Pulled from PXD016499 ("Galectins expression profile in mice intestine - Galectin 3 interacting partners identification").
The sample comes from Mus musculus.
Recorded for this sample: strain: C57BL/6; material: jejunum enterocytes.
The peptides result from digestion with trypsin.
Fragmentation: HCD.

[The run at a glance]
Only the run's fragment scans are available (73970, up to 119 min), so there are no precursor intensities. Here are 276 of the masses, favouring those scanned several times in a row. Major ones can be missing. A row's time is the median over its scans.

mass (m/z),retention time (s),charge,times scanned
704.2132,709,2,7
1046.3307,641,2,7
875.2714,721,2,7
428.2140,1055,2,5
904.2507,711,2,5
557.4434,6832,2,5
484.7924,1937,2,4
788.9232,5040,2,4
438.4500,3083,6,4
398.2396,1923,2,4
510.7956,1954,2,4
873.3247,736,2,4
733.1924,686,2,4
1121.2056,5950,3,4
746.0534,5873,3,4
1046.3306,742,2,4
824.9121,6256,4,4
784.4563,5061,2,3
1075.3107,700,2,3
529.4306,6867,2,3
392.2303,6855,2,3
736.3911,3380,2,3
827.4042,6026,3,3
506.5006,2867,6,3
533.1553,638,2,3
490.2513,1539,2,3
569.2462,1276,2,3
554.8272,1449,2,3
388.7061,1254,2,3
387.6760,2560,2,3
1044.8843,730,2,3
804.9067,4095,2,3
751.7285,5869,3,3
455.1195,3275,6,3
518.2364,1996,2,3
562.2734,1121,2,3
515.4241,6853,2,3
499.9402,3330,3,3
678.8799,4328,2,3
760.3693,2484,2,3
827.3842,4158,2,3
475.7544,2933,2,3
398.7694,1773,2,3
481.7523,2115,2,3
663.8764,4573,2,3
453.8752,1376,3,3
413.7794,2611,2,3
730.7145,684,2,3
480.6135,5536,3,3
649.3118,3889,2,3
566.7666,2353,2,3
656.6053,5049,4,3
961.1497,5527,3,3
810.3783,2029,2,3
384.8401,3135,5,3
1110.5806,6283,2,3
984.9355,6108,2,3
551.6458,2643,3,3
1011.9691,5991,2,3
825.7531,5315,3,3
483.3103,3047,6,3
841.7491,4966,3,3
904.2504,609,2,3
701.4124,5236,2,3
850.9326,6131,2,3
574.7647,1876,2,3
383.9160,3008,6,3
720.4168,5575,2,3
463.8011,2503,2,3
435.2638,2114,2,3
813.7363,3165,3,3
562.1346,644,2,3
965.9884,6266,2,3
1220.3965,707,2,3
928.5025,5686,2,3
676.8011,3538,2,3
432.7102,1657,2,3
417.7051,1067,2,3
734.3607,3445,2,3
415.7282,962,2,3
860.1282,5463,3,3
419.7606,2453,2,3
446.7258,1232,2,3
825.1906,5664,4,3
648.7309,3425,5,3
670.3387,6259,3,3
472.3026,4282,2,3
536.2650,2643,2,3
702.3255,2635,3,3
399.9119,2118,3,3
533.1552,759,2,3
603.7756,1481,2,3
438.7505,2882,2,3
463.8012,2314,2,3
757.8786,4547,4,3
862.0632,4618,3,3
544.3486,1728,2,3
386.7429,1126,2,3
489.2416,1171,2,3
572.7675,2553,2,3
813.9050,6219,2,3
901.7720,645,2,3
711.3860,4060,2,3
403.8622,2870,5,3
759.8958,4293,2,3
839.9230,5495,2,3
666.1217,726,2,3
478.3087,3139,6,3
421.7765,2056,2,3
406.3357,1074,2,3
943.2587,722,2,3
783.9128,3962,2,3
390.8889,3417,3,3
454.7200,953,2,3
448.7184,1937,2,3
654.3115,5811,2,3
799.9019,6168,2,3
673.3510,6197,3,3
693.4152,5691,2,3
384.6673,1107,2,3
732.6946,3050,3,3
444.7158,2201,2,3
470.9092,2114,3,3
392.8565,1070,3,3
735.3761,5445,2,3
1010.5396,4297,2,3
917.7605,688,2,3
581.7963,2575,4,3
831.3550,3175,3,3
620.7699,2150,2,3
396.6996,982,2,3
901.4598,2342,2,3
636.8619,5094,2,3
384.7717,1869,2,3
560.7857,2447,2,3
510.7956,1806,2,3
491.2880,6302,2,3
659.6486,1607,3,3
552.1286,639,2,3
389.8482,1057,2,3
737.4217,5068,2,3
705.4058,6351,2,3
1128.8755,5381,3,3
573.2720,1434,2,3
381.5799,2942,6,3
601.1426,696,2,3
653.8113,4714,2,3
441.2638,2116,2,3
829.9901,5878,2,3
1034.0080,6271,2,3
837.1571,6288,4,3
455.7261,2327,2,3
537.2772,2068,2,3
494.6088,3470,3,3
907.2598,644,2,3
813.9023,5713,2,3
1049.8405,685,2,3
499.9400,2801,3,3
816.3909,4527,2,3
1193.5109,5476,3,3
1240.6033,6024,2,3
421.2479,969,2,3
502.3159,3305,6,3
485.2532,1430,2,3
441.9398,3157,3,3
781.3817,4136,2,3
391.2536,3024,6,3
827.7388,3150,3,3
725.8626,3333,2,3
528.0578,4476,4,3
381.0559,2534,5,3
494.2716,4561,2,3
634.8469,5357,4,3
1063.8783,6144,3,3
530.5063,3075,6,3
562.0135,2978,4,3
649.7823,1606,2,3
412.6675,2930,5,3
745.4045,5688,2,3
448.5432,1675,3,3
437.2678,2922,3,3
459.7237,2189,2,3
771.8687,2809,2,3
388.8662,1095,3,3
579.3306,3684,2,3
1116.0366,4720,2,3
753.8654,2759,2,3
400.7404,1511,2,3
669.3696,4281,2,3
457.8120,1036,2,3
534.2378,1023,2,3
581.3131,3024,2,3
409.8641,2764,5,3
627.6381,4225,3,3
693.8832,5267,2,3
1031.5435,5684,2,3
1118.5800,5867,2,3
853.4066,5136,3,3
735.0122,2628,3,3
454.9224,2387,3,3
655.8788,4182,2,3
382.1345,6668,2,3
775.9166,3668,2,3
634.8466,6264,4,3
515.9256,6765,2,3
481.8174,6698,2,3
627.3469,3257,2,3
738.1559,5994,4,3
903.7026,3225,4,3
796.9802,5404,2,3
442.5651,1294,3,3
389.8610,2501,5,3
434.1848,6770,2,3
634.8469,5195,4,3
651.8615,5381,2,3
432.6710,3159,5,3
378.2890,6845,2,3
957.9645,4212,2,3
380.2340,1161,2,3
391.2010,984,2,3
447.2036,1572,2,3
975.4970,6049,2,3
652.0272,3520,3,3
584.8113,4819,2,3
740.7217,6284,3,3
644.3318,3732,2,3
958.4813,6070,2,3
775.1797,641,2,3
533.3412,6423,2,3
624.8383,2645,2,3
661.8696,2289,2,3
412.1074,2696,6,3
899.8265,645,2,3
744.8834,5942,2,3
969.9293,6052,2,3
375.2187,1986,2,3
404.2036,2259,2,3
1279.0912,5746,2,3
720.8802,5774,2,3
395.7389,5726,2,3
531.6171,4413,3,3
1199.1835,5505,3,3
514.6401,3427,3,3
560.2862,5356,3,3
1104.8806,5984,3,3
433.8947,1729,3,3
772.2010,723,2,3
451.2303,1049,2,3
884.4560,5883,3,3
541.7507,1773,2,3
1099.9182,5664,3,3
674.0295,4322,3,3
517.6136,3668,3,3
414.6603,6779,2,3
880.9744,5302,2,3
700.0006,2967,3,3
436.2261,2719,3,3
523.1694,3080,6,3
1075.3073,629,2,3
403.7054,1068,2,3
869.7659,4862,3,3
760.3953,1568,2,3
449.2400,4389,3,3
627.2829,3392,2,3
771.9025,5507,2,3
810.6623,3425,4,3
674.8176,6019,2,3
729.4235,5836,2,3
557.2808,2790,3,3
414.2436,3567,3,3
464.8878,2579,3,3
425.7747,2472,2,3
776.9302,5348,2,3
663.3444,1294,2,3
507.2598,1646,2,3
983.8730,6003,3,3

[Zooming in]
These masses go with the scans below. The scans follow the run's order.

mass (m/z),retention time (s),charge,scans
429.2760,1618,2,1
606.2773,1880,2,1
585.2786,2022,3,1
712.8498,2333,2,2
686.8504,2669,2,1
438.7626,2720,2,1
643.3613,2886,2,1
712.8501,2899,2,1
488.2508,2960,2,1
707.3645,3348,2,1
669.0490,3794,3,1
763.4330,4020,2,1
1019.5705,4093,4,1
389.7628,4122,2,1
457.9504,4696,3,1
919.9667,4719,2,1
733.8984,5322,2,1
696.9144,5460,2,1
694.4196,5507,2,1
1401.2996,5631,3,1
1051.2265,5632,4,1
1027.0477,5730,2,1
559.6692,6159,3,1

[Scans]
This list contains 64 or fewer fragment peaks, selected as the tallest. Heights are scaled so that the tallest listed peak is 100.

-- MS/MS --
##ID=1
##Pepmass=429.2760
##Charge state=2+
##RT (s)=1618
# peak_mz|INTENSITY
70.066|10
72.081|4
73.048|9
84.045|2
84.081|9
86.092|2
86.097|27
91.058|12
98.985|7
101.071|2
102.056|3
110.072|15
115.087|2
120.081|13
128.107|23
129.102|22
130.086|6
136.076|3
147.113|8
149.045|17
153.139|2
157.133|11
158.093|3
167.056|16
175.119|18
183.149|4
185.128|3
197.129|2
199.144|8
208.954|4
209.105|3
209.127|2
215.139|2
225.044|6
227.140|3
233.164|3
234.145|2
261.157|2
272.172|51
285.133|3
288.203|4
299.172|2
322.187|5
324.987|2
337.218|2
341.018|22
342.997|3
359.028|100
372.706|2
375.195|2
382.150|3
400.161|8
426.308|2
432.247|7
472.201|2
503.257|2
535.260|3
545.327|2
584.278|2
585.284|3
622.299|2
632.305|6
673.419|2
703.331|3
What each peak is: 70.066 is imm(P), 84.081 is imm(K-NH3), 86.097 is imm(L/I), 129.102 is y1-H2O, 130.086 is y1-NH3, 147.113 is y1, 157.133 is a2, 185.128 is b2, 234.145 is y2, 337.218 is y6^2+, 426.308 is b4, 432.247 is y4, 545.327 is y5, 673.419 is y6
Call: ALKIPTSK (confident, 98%)

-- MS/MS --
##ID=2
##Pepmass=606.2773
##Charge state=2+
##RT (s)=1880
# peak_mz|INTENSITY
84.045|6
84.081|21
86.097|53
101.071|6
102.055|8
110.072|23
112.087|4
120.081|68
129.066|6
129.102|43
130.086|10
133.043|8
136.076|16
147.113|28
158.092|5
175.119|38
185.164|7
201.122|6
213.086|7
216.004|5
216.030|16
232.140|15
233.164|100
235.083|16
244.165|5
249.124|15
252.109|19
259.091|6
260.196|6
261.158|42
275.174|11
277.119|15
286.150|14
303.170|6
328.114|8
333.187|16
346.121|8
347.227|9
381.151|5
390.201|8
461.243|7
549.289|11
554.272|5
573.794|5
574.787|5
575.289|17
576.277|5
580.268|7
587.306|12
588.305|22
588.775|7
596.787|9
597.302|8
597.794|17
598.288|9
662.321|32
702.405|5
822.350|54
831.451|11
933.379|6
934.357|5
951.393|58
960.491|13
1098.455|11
What each peak is: 84.045 is imm(E-H2O), 86.097 is imm(L/I), 101.071 is imm(Q), 102.055 is imm(E), 112.087 is imm(R-NH3), 120.081 is imm(F), 133.043 is imm(C(cam)), 158.092 is y1-NH3, 175.119 is y1, 232.140 is y2, 233.164 is a2, 249.124 is int. FE-CO, 261.158 is b2, 277.119 is int. FE, 333.187 is y3, 390.201 is b3, 461.243 is y4, 575.289 is y5, 662.321 is y6, 822.350 is y7, 933.379 is y8-H2O, 934.357 is y8-NH3, 951.393 is y8, 1098.455 is y9
Call: LFEC[Carbamidomethyl]SNQTGR (confident, 99%)

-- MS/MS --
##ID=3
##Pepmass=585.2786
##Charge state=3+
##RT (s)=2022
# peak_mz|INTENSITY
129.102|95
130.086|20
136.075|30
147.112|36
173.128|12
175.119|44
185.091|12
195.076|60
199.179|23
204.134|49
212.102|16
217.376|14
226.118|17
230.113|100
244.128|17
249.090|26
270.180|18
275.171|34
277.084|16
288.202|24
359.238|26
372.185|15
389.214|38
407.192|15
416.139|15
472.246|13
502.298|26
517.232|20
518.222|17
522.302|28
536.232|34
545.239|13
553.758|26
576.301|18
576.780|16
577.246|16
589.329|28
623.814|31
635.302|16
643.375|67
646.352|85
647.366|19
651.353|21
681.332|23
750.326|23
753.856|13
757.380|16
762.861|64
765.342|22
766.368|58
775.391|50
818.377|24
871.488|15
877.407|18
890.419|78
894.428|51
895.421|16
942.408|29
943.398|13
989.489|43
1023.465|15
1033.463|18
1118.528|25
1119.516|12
What each peak is: 129.102 is y1-H2O, 130.086 is y1-NH3, 136.075 is imm(Y), 147.112 is y1, 204.134 is y2, 212.102 is b2-H2O, 230.113 is b2, 244.128 is int. DK, 275.171 is y3, 372.185 is y4-NH3, 389.214 is y4, 407.192 is int. YDK, 502.298 is y5, 536.232 is int. YDKE, 589.329 is y6, 623.814 is y12^2+, 646.352 is y7, 681.332 is y13^2+, 753.856 is y14-H2O^2+, 757.380 is y8-H2O, 762.861 is y14^2+, 765.342 is b6, 775.391 is y8, 818.377 is y15-NH3^2+, 890.419 is y9, 989.489 is y10, 1118.528 is y11
Call: TQYDKEVDEGSLNAGK (confident, 99%)
Probable co-eluting peptide: M[Oxidation]EQDEYALR/2 at m/z 585.76, with 175.119 is y1, 277.084 is b2, 288.202 is y2, 359.238 is y3, 522.302 is y4, 766.368 is y6, 894.428 is y7, 1023.465 is y8

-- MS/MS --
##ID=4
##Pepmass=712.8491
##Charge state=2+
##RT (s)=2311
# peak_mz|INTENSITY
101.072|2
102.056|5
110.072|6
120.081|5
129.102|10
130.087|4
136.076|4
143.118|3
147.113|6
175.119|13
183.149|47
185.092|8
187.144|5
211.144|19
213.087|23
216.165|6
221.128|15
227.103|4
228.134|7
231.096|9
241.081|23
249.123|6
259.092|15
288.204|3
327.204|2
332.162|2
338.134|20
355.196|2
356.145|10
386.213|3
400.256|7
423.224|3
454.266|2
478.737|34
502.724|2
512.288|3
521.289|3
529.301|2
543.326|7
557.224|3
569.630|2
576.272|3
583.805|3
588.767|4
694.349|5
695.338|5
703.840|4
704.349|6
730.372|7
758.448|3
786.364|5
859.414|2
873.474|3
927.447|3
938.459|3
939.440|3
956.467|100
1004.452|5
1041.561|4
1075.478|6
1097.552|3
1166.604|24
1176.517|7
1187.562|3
What each peak is: 102.056 is a1, 129.102 is y1-H2O, 130.087 is y1-NH3, 147.113 is y1, 183.149 is int. PI-CO, 211.144 is int. PI, 227.103 is int. EP, 231.096 is a2, 241.081 is b2-H2O, 259.092 is b2, 338.134 is b3-H2O, 356.145 is b3, 400.256 is y4, 478.737 is y9^2+, 529.301 is y5, 557.224 is int. PESNE, 583.805 is y11^2+, 703.840 is precursor-H2O^2+, 730.372 is y7, 859.414 is y8, 938.459 is y9-H2O, 939.440 is y9-NH3, 956.467 is y9, 1166.604 is y11
Call: [Acetyl]-SEPIPESNEGPVK (fairly confident, 85%)

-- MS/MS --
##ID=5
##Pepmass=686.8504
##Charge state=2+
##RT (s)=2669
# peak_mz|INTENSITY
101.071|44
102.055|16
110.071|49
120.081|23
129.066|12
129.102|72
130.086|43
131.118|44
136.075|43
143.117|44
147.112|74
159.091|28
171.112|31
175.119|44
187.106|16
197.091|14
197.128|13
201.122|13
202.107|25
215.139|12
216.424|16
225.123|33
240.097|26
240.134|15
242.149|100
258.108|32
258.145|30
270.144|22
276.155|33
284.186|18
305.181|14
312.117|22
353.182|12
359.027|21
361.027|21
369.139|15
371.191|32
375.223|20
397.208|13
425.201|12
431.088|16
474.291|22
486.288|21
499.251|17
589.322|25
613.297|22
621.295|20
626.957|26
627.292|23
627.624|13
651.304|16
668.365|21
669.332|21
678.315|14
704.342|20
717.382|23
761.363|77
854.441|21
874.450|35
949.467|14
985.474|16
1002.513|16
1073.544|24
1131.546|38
What each peak is: 101.071 is imm(Q), 102.055 is imm(E), 129.102 is y1-H2O, 130.086 is y1-NH3, 147.112 is y1, 225.123 is b2-NH3, 242.149 is b2, 258.145 is y2-H2O, 276.155 is y2, 353.182 is b3-H2O, 371.191 is b3, 375.223 is y3, 474.291 is y4, 499.251 is b4, 589.322 is y5, 704.342 is y6, 761.363 is y7, 874.450 is y8, 985.474 is y9-NH3, 1002.513 is y9, 1131.546 is y10
Call: LQEQLGN[Deamidated]DVVEK (confident, 99%)

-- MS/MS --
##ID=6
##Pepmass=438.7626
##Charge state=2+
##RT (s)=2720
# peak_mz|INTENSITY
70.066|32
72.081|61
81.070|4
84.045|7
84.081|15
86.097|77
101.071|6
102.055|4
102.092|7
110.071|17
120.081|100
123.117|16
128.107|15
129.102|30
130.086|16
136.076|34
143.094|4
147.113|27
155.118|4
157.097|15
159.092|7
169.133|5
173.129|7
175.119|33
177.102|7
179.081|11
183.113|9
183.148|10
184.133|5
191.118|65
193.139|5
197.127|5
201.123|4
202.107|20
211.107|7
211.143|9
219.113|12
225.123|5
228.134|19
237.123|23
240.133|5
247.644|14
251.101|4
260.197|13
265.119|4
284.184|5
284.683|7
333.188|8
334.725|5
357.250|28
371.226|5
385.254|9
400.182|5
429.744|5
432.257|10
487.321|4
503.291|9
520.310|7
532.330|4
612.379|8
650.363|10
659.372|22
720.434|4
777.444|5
What each peak is: 70.066 is imm(P), 72.081 is imm(V), 84.081 is imm(K-NH3), 86.097 is imm(L/I), 129.102 is a2, 130.086 is y1-NH3, 136.076 is imm(Y), 147.113 is y1, 157.097 is b2, 260.197 is y2, 357.250 is y3, 520.310 is y4, 720.434 is y6, 777.444 is y7
Call: VGSLYPIK (confident, 99%)
Probable co-eluting peptide: LNFAVASR/2 at m/z 439.25, with 175.119 is y1, 228.134 is b2, 333.188 is y3, 432.257 is y4, 503.291 is y5, 650.363 is y6

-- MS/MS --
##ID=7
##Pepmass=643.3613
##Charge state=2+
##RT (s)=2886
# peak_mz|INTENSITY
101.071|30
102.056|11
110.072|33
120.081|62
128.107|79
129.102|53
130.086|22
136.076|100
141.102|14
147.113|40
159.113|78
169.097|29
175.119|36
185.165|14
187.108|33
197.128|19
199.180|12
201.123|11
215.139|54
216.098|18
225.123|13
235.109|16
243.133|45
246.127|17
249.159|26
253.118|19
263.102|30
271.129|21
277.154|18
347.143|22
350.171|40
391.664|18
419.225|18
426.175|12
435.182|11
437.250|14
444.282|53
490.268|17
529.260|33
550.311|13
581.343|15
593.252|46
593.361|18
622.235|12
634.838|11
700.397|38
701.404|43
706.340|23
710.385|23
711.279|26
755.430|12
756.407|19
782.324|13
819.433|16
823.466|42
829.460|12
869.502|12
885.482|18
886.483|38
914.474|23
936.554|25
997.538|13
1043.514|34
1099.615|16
What each peak is: 102.056 is imm(E), 110.072 is imm(H), 129.102 is y1-H2O, 130.086 is y1-NH3, 136.076 is imm(Y), 147.113 is y1, 159.113 is a2, 169.097 is b2-H2O, 187.108 is b2, 350.171 is b3, 444.282 is y4, 550.311 is y9^2+, 581.343 is y5, 710.385 is y6, 823.466 is y7, 936.554 is y8, 1099.615 is y9
Call: SVYLIEHPSLK (confident, 99%)

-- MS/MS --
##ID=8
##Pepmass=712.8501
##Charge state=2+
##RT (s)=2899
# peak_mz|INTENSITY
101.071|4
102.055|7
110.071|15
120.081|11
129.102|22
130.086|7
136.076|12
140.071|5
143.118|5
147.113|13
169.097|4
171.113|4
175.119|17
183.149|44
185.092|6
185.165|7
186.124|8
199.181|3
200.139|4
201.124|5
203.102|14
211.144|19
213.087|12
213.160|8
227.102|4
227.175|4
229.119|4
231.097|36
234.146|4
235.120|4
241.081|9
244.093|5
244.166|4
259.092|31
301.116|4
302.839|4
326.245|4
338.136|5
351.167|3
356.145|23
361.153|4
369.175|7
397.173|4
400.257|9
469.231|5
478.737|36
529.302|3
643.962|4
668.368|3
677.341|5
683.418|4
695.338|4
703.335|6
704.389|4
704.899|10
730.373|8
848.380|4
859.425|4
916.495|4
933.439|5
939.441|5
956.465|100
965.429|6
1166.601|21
The same precursor as scan 4, but 10 min later. Shared peaks include that scan's y1, y4, y5, y7, y8, y9, y9^2+ and y11.
What each peak is: 102.055 is a1, 129.102 is y1-H2O, 130.086 is y1-NH3, 147.113 is y1, 183.149 is int. PI-CO, 211.144 is int. PI, 227.102 is int. EP, 231.097 is a2, 241.081 is b2-H2O, 244.093 is int. NE, 259.092 is b2, 301.116 is int. NEG, 338.136 is b3-H2O, 356.145 is b3, 400.257 is y4, 469.231 is b4, 478.737 is y9^2+, 529.302 is y5, 730.373 is y7, 859.425 is y8, 939.441 is y9-NH3, 956.465 is y9, 1166.601 is y11
Call: [Acetyl]-SEPIPESNEGPVK (fairly confident, 85%)

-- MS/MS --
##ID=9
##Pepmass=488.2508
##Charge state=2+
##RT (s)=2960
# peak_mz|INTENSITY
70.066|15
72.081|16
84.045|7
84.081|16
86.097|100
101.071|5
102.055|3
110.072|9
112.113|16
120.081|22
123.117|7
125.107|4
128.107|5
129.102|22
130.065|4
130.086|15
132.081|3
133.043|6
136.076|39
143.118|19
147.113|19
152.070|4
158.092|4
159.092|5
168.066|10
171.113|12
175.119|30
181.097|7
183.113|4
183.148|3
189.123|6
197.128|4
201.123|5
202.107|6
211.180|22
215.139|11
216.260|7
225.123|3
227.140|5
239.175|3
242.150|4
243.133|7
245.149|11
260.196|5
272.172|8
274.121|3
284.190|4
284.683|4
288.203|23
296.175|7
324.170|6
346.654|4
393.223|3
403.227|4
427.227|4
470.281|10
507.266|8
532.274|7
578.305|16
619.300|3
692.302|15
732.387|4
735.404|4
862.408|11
What each peak is: 84.045 is imm(E-H2O), 86.097 is imm(L/I), 102.055 is imm(E), 133.043 is imm(C(cam)), 143.118 is a2, 158.092 is y1-NH3, 171.113 is b2, 175.119 is y1, 288.203 is y2, 346.654 is y5^2+, 403.227 is y3, 532.274 is y4, 692.302 is y5, 862.408 is y7
Call: LGLC[Carbamidomethyl]EDLR (confident, 99%)

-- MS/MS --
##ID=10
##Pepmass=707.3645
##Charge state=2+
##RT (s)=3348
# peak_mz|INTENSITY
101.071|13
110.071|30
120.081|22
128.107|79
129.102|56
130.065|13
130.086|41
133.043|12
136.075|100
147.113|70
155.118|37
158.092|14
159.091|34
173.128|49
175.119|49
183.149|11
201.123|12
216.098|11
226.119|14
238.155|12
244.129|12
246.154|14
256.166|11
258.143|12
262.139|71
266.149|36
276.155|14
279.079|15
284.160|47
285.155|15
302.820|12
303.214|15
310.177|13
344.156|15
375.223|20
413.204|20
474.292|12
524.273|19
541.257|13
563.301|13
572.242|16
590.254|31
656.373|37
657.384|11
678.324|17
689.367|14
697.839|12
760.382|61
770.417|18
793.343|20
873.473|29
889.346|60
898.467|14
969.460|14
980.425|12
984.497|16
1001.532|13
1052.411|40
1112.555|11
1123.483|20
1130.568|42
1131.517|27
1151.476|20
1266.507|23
Relative to scan 5, this peptide measures about 41.03 Da heavier. Recurring here: that scan's y1, y2, y3 and y4.
What each peak is: 101.071 is imm(Q), 128.107 is a1, 129.102 is y1-H2O, 130.086 is y1-NH3, 147.113 is y1, 256.166 is a2, 258.143 is y2-H2O, 266.149 is b2-H2O, 276.155 is y2, 284.160 is b2, 285.155 is int. LGN, 375.223 is y3, 413.204 is b3, 474.292 is y4, 541.257 is b4, 760.382 is y7, 873.473 is y8, 984.497 is y9-NH3, 1001.532 is y9, 1112.555 is y10-H2O, 1130.568 is y10
Call: [Acetyl]-LQEQLGNDVVEK (fairly confident, 85%)

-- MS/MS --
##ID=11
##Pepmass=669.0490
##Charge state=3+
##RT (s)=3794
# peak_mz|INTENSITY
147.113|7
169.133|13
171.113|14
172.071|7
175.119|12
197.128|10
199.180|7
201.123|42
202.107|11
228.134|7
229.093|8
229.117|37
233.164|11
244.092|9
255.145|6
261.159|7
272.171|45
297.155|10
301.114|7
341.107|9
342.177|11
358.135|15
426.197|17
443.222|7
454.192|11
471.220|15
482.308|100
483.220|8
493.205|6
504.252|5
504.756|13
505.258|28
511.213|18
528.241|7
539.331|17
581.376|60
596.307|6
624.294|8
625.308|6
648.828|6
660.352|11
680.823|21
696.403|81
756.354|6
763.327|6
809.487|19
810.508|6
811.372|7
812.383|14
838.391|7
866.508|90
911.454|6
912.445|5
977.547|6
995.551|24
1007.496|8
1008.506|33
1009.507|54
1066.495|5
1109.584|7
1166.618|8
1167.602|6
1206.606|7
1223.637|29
What each peak is: 175.119 is y1, 199.180 is a2, 482.308 is b9^2+, 539.331 is y5
Call: LLPLTKSPLDSTAEPPAVR (tentative, 60%)
Probable co-eluting peptide: IGGNEGIDVPIPR/2 at m/z 668.86, with 171.113 is b2, 228.134 is b3, 272.171 is y2, 342.177 is b4, 471.220 is b5, 528.241 is b6, 581.376 is y5, 696.403 is y6, 756.354 is b8, 809.487 is y7, 866.508 is y8, 995.551 is y9, 1166.618 is y11, 1223.637 is y12

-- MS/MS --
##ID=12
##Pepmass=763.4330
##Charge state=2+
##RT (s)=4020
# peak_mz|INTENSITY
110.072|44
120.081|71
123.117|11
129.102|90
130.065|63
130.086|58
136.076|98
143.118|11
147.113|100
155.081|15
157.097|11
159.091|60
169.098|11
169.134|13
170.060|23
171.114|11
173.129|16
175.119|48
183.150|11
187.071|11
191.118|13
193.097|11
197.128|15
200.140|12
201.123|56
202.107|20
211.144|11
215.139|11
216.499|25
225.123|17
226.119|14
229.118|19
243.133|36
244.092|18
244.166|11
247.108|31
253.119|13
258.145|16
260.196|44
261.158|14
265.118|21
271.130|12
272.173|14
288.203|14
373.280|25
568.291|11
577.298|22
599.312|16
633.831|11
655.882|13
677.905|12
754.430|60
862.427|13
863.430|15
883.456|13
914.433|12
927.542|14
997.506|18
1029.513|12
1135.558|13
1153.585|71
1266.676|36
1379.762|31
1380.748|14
What each peak is: 129.102 is y1-H2O, 130.086 is y1-NH3, 147.113 is y1, 243.133 is a2, 253.119 is b2-H2O, 260.196 is y2, 271.130 is b2, 373.280 is y3, 568.291 is b10-H2O^2+, 577.298 is b10^2+, 599.312 is b5, 633.831 is b11^2+, 677.905 is y12^2+, 754.430 is precursor-H2O^2+, 927.542 is y8, 1135.558 is b10-H2O, 1153.585 is b10, 1266.676 is b11, 1379.762 is b12
Call: [Acetyl]-EVATRPLTQDLLK (tentative, 50%)

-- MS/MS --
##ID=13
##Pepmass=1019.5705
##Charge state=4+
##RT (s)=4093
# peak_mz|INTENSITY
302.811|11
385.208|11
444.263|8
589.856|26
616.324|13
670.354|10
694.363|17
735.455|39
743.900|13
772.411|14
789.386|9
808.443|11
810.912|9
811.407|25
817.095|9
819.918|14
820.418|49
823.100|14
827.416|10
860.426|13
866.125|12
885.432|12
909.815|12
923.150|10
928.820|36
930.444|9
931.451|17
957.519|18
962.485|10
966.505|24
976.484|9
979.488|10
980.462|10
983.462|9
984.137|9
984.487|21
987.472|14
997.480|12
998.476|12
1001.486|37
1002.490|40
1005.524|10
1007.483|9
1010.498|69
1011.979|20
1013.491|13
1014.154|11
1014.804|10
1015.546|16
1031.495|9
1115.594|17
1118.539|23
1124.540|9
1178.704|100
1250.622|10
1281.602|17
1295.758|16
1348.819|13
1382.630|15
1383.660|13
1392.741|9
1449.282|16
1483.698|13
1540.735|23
What each peak is: 444.263 is int. PFAK, 589.856 is y11^2+, 694.363 is b13^2+, 735.455 is y7, 743.900 is b14^2+, 823.100 is b23^3+, 909.815 is b25^3+, 928.820 is b26^3+, 966.505 is b27^3+, 1178.704 is y11, 1348.819 is y13, 1392.741 is b26^2+, 1449.282 is b27^2+
Call: NTHTGQVRGSLVHVKDTDIAVHTFLGIPFAKPPVGPLR (tentative, 60%)

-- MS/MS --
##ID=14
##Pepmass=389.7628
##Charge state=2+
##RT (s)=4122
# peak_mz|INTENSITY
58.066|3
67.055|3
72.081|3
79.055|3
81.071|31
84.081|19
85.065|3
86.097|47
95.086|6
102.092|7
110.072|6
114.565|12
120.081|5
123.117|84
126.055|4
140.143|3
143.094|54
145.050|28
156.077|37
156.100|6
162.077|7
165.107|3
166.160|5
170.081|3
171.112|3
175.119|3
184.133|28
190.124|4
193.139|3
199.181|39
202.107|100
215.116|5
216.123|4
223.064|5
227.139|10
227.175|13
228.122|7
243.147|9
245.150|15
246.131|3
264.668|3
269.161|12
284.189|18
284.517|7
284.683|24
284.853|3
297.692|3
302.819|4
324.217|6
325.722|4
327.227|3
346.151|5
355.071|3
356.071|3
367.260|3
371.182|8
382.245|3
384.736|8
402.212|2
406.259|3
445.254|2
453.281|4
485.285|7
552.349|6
What each peak is: 72.081 is imm(V), 86.097 is imm(L/I), 110.072 is imm(H), 156.077 is y1, 199.181 is a2, 227.175 is b2, 269.161 is y2, 382.245 is y3, 453.281 is y4, 552.349 is y5
Call: LLVALLH (leaning, 75%)

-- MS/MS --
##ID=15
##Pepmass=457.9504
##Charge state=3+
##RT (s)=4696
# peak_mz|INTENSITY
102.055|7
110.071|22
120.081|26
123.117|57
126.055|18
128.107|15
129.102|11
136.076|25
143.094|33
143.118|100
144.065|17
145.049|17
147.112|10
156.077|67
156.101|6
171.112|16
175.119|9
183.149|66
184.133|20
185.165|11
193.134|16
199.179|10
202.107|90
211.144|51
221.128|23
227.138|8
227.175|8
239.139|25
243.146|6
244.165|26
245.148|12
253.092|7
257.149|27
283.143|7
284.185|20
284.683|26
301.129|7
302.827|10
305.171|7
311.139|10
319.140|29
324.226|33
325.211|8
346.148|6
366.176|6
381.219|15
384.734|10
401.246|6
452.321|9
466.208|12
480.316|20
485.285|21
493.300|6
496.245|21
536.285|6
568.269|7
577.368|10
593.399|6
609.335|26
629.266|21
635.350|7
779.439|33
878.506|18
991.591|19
What each peak is: 110.071 is imm(H), 129.102 is y1-H2O, 143.118 is a2, 147.112 is y1, 171.112 is b2, 227.138 is y2-NH3, 244.165 is y2, 305.171 is y5^2+, 324.226 is int. IPI, 366.176 is int. LDH, 381.219 is y3, 401.246 is y11^3+, 480.316 is int. PILVG, 496.245 is y4, 593.399 is b6, 609.335 is y5, 779.439 is y7, 878.506 is y8, 991.591 is y9
Call: GIPILVGLLDHPK (confident, 99%)

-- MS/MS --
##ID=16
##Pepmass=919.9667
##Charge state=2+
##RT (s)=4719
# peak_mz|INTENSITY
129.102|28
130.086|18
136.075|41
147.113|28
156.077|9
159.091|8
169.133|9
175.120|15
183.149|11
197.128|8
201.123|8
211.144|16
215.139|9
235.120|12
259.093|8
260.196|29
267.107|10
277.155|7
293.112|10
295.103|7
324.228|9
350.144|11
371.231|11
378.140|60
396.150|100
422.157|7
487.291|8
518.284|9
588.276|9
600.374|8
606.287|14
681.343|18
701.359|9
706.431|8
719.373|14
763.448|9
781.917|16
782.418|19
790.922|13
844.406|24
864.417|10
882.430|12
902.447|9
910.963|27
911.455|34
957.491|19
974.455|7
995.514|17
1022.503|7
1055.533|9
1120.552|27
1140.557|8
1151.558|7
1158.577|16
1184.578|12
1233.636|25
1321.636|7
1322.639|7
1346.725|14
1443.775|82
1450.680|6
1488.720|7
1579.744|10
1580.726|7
What each peak is: 129.102 is y1-H2O, 130.086 is y1-NH3, 136.075 is imm(Y), 147.113 is y1, 183.149 is int. PL-CO, 211.144 is int. PL, 235.120 is int. HP, 259.093 is b2, 260.196 is y2, 267.107 is int. EH, 277.155 is int. LY, 293.112 is int. YE, 324.228 is int. PLL, 371.231 is y3-H2O, 378.140 is b3-H2O, 396.150 is b3, 422.157 is int. YEE, 487.291 is int. PLLY, 518.284 is y4, 588.276 is b5-H2O, 600.374 is int. PLLYL, 606.287 is b5, 681.343 is y5, 701.359 is b6-H2O, 719.373 is b6, 781.917 is y12-H2O^2+, 782.418 is y12-NH3^2+, 790.922 is y12^2+, 844.406 is y6, 864.417 is b7-H2O, 882.430 is b7, 910.963 is precursor-H2O^2+, 911.455 is precursor-NH3^2+, 957.491 is y7, 995.514 is b8, 1120.552 is y8, 1140.557 is b9-H2O, 1158.577 is b9, 1233.636 is y9, 1321.636 is b10, 1322.639 is b10 M+1, 1346.725 is y10, 1443.775 is y11, 1450.680 is b11, 1579.744 is b12
Call: EEHPLLYLYYEELK (confident, 99%)

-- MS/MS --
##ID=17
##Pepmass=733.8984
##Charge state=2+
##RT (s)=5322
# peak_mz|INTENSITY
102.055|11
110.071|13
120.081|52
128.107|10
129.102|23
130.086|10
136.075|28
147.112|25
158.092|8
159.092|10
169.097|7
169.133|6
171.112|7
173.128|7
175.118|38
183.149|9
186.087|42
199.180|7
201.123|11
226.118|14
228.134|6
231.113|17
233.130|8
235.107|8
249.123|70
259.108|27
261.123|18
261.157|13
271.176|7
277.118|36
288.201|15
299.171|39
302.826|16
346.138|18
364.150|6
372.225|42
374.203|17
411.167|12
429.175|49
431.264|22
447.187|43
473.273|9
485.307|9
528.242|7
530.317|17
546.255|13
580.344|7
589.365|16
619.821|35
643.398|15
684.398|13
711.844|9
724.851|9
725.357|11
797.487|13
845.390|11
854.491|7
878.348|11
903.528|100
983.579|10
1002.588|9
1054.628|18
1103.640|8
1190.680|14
What each peak is: 102.055 is a1, 120.081 is imm(F), 129.102 is y1-H2O, 130.086 is y1-NH3, 136.075 is imm(Y), 147.112 is y1, 171.112 is int. GI, 173.128 is int. TV-CO, 201.123 is int. TV, 228.134 is int. IN, 233.130 is int. PY-CO, 235.107 is int. FS, 249.123 is a2, 259.108 is b2-H2O, 261.123 is int. PY, 261.157 is y2, 277.118 is b2, 346.138 is b3-H2O, 364.150 is b3, 431.264 is y4, 447.187 is b4-H2O, 473.273 is int. VPYI, 546.255 is b5-H2O, 903.528 is y8, 1002.588 is y9, 1103.640 is y10, 1190.680 is y11
Call: [Acetyl]-SFSTVPYIVGINK (fairly confident, 85%)

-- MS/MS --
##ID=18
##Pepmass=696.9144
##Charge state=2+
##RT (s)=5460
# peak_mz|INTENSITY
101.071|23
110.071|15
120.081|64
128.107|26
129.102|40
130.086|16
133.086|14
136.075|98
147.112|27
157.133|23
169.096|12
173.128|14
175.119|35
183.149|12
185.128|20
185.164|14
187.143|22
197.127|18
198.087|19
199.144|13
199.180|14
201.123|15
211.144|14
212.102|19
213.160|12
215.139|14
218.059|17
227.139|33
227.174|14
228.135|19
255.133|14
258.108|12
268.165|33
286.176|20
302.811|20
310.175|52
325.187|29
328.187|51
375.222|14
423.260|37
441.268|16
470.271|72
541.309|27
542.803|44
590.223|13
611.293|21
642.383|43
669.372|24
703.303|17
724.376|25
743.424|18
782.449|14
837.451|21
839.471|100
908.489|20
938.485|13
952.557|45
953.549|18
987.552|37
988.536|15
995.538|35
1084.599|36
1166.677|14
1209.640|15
What each peak is: 101.071 is imm(Q), 128.107 is a1, 175.119 is y1, 199.144 is a2, 227.139 is b2, 268.165 is int. ATL-H2O, 286.176 is int. ATL, 310.175 is b3-H2O, 328.187 is b3, 423.260 is b4-H2O, 441.268 is b4, 470.271 is y4, 541.309 is y5, 669.372 is y6, 782.449 is y7, 839.471 is y8, 952.557 is y9, 1166.677 is y11
Call: [Acetyl]-LATLLGLQAPPTR (fairly confident, 85%)

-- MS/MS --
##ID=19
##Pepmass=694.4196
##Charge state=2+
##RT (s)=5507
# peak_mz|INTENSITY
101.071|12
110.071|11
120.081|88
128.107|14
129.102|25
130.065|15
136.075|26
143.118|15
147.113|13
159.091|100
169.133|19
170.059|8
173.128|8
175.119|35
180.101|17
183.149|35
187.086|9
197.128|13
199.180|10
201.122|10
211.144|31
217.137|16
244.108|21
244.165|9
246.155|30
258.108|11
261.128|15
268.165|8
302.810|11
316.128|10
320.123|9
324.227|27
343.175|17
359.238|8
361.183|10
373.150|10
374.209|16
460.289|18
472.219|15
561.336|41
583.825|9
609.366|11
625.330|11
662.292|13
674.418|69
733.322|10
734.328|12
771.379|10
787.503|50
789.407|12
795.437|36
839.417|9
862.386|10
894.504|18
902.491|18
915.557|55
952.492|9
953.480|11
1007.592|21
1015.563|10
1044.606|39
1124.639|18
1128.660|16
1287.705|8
What each peak is: 110.071 is imm(H), 129.102 is y1-H2O, 143.118 is a2, 147.113 is y1, 244.165 is y2, 268.165 is b3, 609.366 is y11^2+, 625.330 is y5, 795.437 is y7, 894.504 is y8, 1007.592 is y9
Call: GIPILVGLLDH[Oxidation]PK (doubtful, 35%)

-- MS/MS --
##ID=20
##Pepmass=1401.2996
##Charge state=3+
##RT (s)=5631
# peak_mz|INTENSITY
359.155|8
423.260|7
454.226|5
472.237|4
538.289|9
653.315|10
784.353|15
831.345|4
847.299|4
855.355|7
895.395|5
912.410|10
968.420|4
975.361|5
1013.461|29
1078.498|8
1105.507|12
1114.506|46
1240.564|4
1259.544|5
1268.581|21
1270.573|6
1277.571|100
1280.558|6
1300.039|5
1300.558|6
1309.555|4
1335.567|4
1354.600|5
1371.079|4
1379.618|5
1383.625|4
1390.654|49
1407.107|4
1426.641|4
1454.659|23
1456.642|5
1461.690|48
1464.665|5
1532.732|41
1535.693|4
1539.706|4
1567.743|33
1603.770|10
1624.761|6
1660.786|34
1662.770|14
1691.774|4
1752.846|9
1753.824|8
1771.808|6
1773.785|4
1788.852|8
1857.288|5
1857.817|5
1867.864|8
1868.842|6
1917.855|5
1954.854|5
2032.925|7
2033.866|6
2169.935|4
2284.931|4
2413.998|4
What each peak is: 359.155 is b4-H2O, 423.260 is y3, 472.237 is b5-H2O, 538.289 is y4, 653.315 is y5, 784.353 is y6, 895.395 is y7-NH3, 912.410 is y7, 1013.461 is y8, 1105.507 is b10, 1114.506 is y9, 1259.544 is y10-H2O, 1268.581 is b11, 1277.571 is y10, 1280.558 is y23-H2O^2+, 1309.555 is y24-NH3^2+, 1335.567 is b24^2+, 1371.079 is b25^2+, 1390.654 is y11, 1454.659 is b12, 1461.690 is y12, 1532.732 is y13, 1535.693 is b28-H2O^2+, 1567.743 is b13, 1603.770 is y14, 1624.761 is b14, 1660.786 is y15, 1752.846 is b15, 1771.808 is y16-NH3, 1788.852 is y16, 1867.864 is b16, 1954.854 is b17, 2032.925 is y18
Call: TSSTLSYDIHYWIGQDSSQDEQGAAAIYTTQMDDYLK (confident, 99%)

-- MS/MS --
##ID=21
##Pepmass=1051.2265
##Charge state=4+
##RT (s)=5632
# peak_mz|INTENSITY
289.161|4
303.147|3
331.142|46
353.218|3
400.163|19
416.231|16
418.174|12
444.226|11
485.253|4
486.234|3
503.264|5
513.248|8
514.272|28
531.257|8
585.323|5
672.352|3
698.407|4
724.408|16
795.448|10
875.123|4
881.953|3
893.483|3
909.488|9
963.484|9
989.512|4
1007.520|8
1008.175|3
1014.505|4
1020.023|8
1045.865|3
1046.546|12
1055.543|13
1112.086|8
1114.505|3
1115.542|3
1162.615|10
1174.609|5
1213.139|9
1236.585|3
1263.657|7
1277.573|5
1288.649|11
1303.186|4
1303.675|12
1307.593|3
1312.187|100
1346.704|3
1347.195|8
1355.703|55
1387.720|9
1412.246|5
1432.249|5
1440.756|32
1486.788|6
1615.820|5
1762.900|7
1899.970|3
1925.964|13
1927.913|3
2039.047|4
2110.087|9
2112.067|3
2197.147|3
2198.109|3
What each peak is: 1114.505 is y9, 1277.573 is y10
Call: TSSTLSYDIHYWIGQDSSQDEQGAAAIYTTQMDDYLK (tentative, 60%)
Probable co-eluting peptide: IC[Carbamidomethyl]GLSPTTTLAIYFEVVNQHNAPIPQGGR/3 at m/z 1051.87, with 289.161 is y3, 331.142 is b3, 444.226 is b4, 514.272 is y5, 531.257 is b5, 724.408 is y7, 795.448 is y8, 909.488 is y9, 1046.546 is y10, 1174.609 is y11, 1288.649 is y12, 1387.720 is y13, 1486.788 is y14, 1615.820 is y15, 1762.900 is y16, 1925.964 is y17, 2039.047 is y18, 2110.087 is y19

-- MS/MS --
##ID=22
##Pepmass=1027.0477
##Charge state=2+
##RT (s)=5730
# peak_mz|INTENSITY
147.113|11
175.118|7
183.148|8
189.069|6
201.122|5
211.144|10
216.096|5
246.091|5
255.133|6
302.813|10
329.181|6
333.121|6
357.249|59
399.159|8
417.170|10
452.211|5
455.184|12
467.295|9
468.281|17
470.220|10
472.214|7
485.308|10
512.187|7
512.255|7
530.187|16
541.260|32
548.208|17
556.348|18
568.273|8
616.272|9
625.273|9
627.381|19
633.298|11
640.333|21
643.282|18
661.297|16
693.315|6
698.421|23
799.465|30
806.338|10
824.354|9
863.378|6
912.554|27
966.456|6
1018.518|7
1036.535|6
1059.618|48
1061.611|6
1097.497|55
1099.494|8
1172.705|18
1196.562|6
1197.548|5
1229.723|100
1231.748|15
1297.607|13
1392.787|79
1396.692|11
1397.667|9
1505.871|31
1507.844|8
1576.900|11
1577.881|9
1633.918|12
What each peak is: 147.113 is y1, 183.148 is int. PL-CO, 189.069 is b2, 211.144 is int. PL, 216.096 is int. SGA, 246.091 is b3, 329.181 is int. SGAL, 333.121 is b4, 357.249 is y3, 467.295 is y4-H2O, 468.281 is y4-NH3, 485.308 is y4, 548.208 is b7, 556.348 is y5, 627.381 is y6, 633.298 is a8, 643.282 is b8-H2O, 661.297 is b8, 698.421 is y7, 799.465 is y8, 824.354 is b9, 863.378 is b10-H2O, 912.554 is y9, 1018.518 is precursor-NH3^2+, 1059.618 is y10, 1172.705 is y11, 1229.723 is y12, 1392.787 is y13, 1505.871 is y14, 1576.900 is y15, 1633.918 is y16
Call: MGGSSGALYGLFLTAAAQPLK (confident, 99%)

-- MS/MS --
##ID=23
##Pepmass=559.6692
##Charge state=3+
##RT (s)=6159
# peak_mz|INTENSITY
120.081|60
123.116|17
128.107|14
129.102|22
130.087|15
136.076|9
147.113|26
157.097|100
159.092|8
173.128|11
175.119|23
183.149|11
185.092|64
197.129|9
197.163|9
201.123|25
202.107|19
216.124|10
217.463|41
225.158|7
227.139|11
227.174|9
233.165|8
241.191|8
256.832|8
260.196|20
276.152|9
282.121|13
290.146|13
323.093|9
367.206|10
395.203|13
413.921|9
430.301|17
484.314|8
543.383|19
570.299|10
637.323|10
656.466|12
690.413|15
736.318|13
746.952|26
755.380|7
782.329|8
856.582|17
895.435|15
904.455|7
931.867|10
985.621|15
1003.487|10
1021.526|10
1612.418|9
What each peak is: 129.102 is y1-H2O, 130.087 is y1-NH3, 147.113 is y1, 157.097 is a2, 173.128 is int. LS-CO, 185.092 is b2, 201.123 is int. LS, 227.174 is int. IL, 260.196 is y2, 282.121 is int. SGH, 290.146 is b6^2+, 395.203 is int. LSGH, 430.301 is y4, 484.314 is y9-H2O^2+, 543.383 is y5, 656.466 is y6, 690.413 is y13^2+, 746.952 is y14^2+, 856.582 is y8, 904.455 is b9-H2O, 985.621 is y9, 1021.526 is b10
Call: [Delta:H(2)C(2)]-SALSGHLETVILGLLK (leaning, 80%)

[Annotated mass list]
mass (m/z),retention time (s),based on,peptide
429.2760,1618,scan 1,ALKIPTSK
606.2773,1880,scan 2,LFEC[Carbamidomethyl]SNQTGR
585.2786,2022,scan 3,TQYDKEVDEGSLNAGK
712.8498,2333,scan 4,[Acetyl]-SEPIPESNEGPVK
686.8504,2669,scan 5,LQEQLGN[Deamidated]DVVEK
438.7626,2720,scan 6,VGSLYPIK
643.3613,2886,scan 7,SVYLIEHPSLK
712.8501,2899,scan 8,[Acetyl]-SEPIPESNEGPVK
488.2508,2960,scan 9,LGLC[Carbamidomethyl]EDLR
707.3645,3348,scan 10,[Acetyl]-LQEQLGNDVVEK
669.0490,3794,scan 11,LLPLTKSPLDSTAEPPAVR (uncertain)
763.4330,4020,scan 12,[Acetyl]-EVATRPLTQDLLK (uncertain)
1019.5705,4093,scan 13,NTHTGQVRGSLVHVKDTDIAVHTFLGIPFAKPPVGPLR (uncertain)
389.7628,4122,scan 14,LLVALLH (uncertain)
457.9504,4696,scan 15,GIPILVGLLDHPK
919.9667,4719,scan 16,EEHPLLYLYYEELK
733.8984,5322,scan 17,[Acetyl]-SFSTVPYIVGINK
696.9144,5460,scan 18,[Acetyl]-LATLLGLQAPPTR
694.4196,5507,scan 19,GIPILVGLLDH[Oxidation]PK (only a guess)
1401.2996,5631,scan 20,TSSTLSYDIHYWIGQDSSQDEQGAAAIYTTQMDDYLK
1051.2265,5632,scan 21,TSSTLSYDIHYWIGQDSSQDEQGAAAIYTTQMDDYLK (uncertain)
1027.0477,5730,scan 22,MGGSSGALYGLFLTAAAQPLK
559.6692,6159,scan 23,[Delta:H(2)C(2)]-SALSGHLETVILGLLK (uncertain)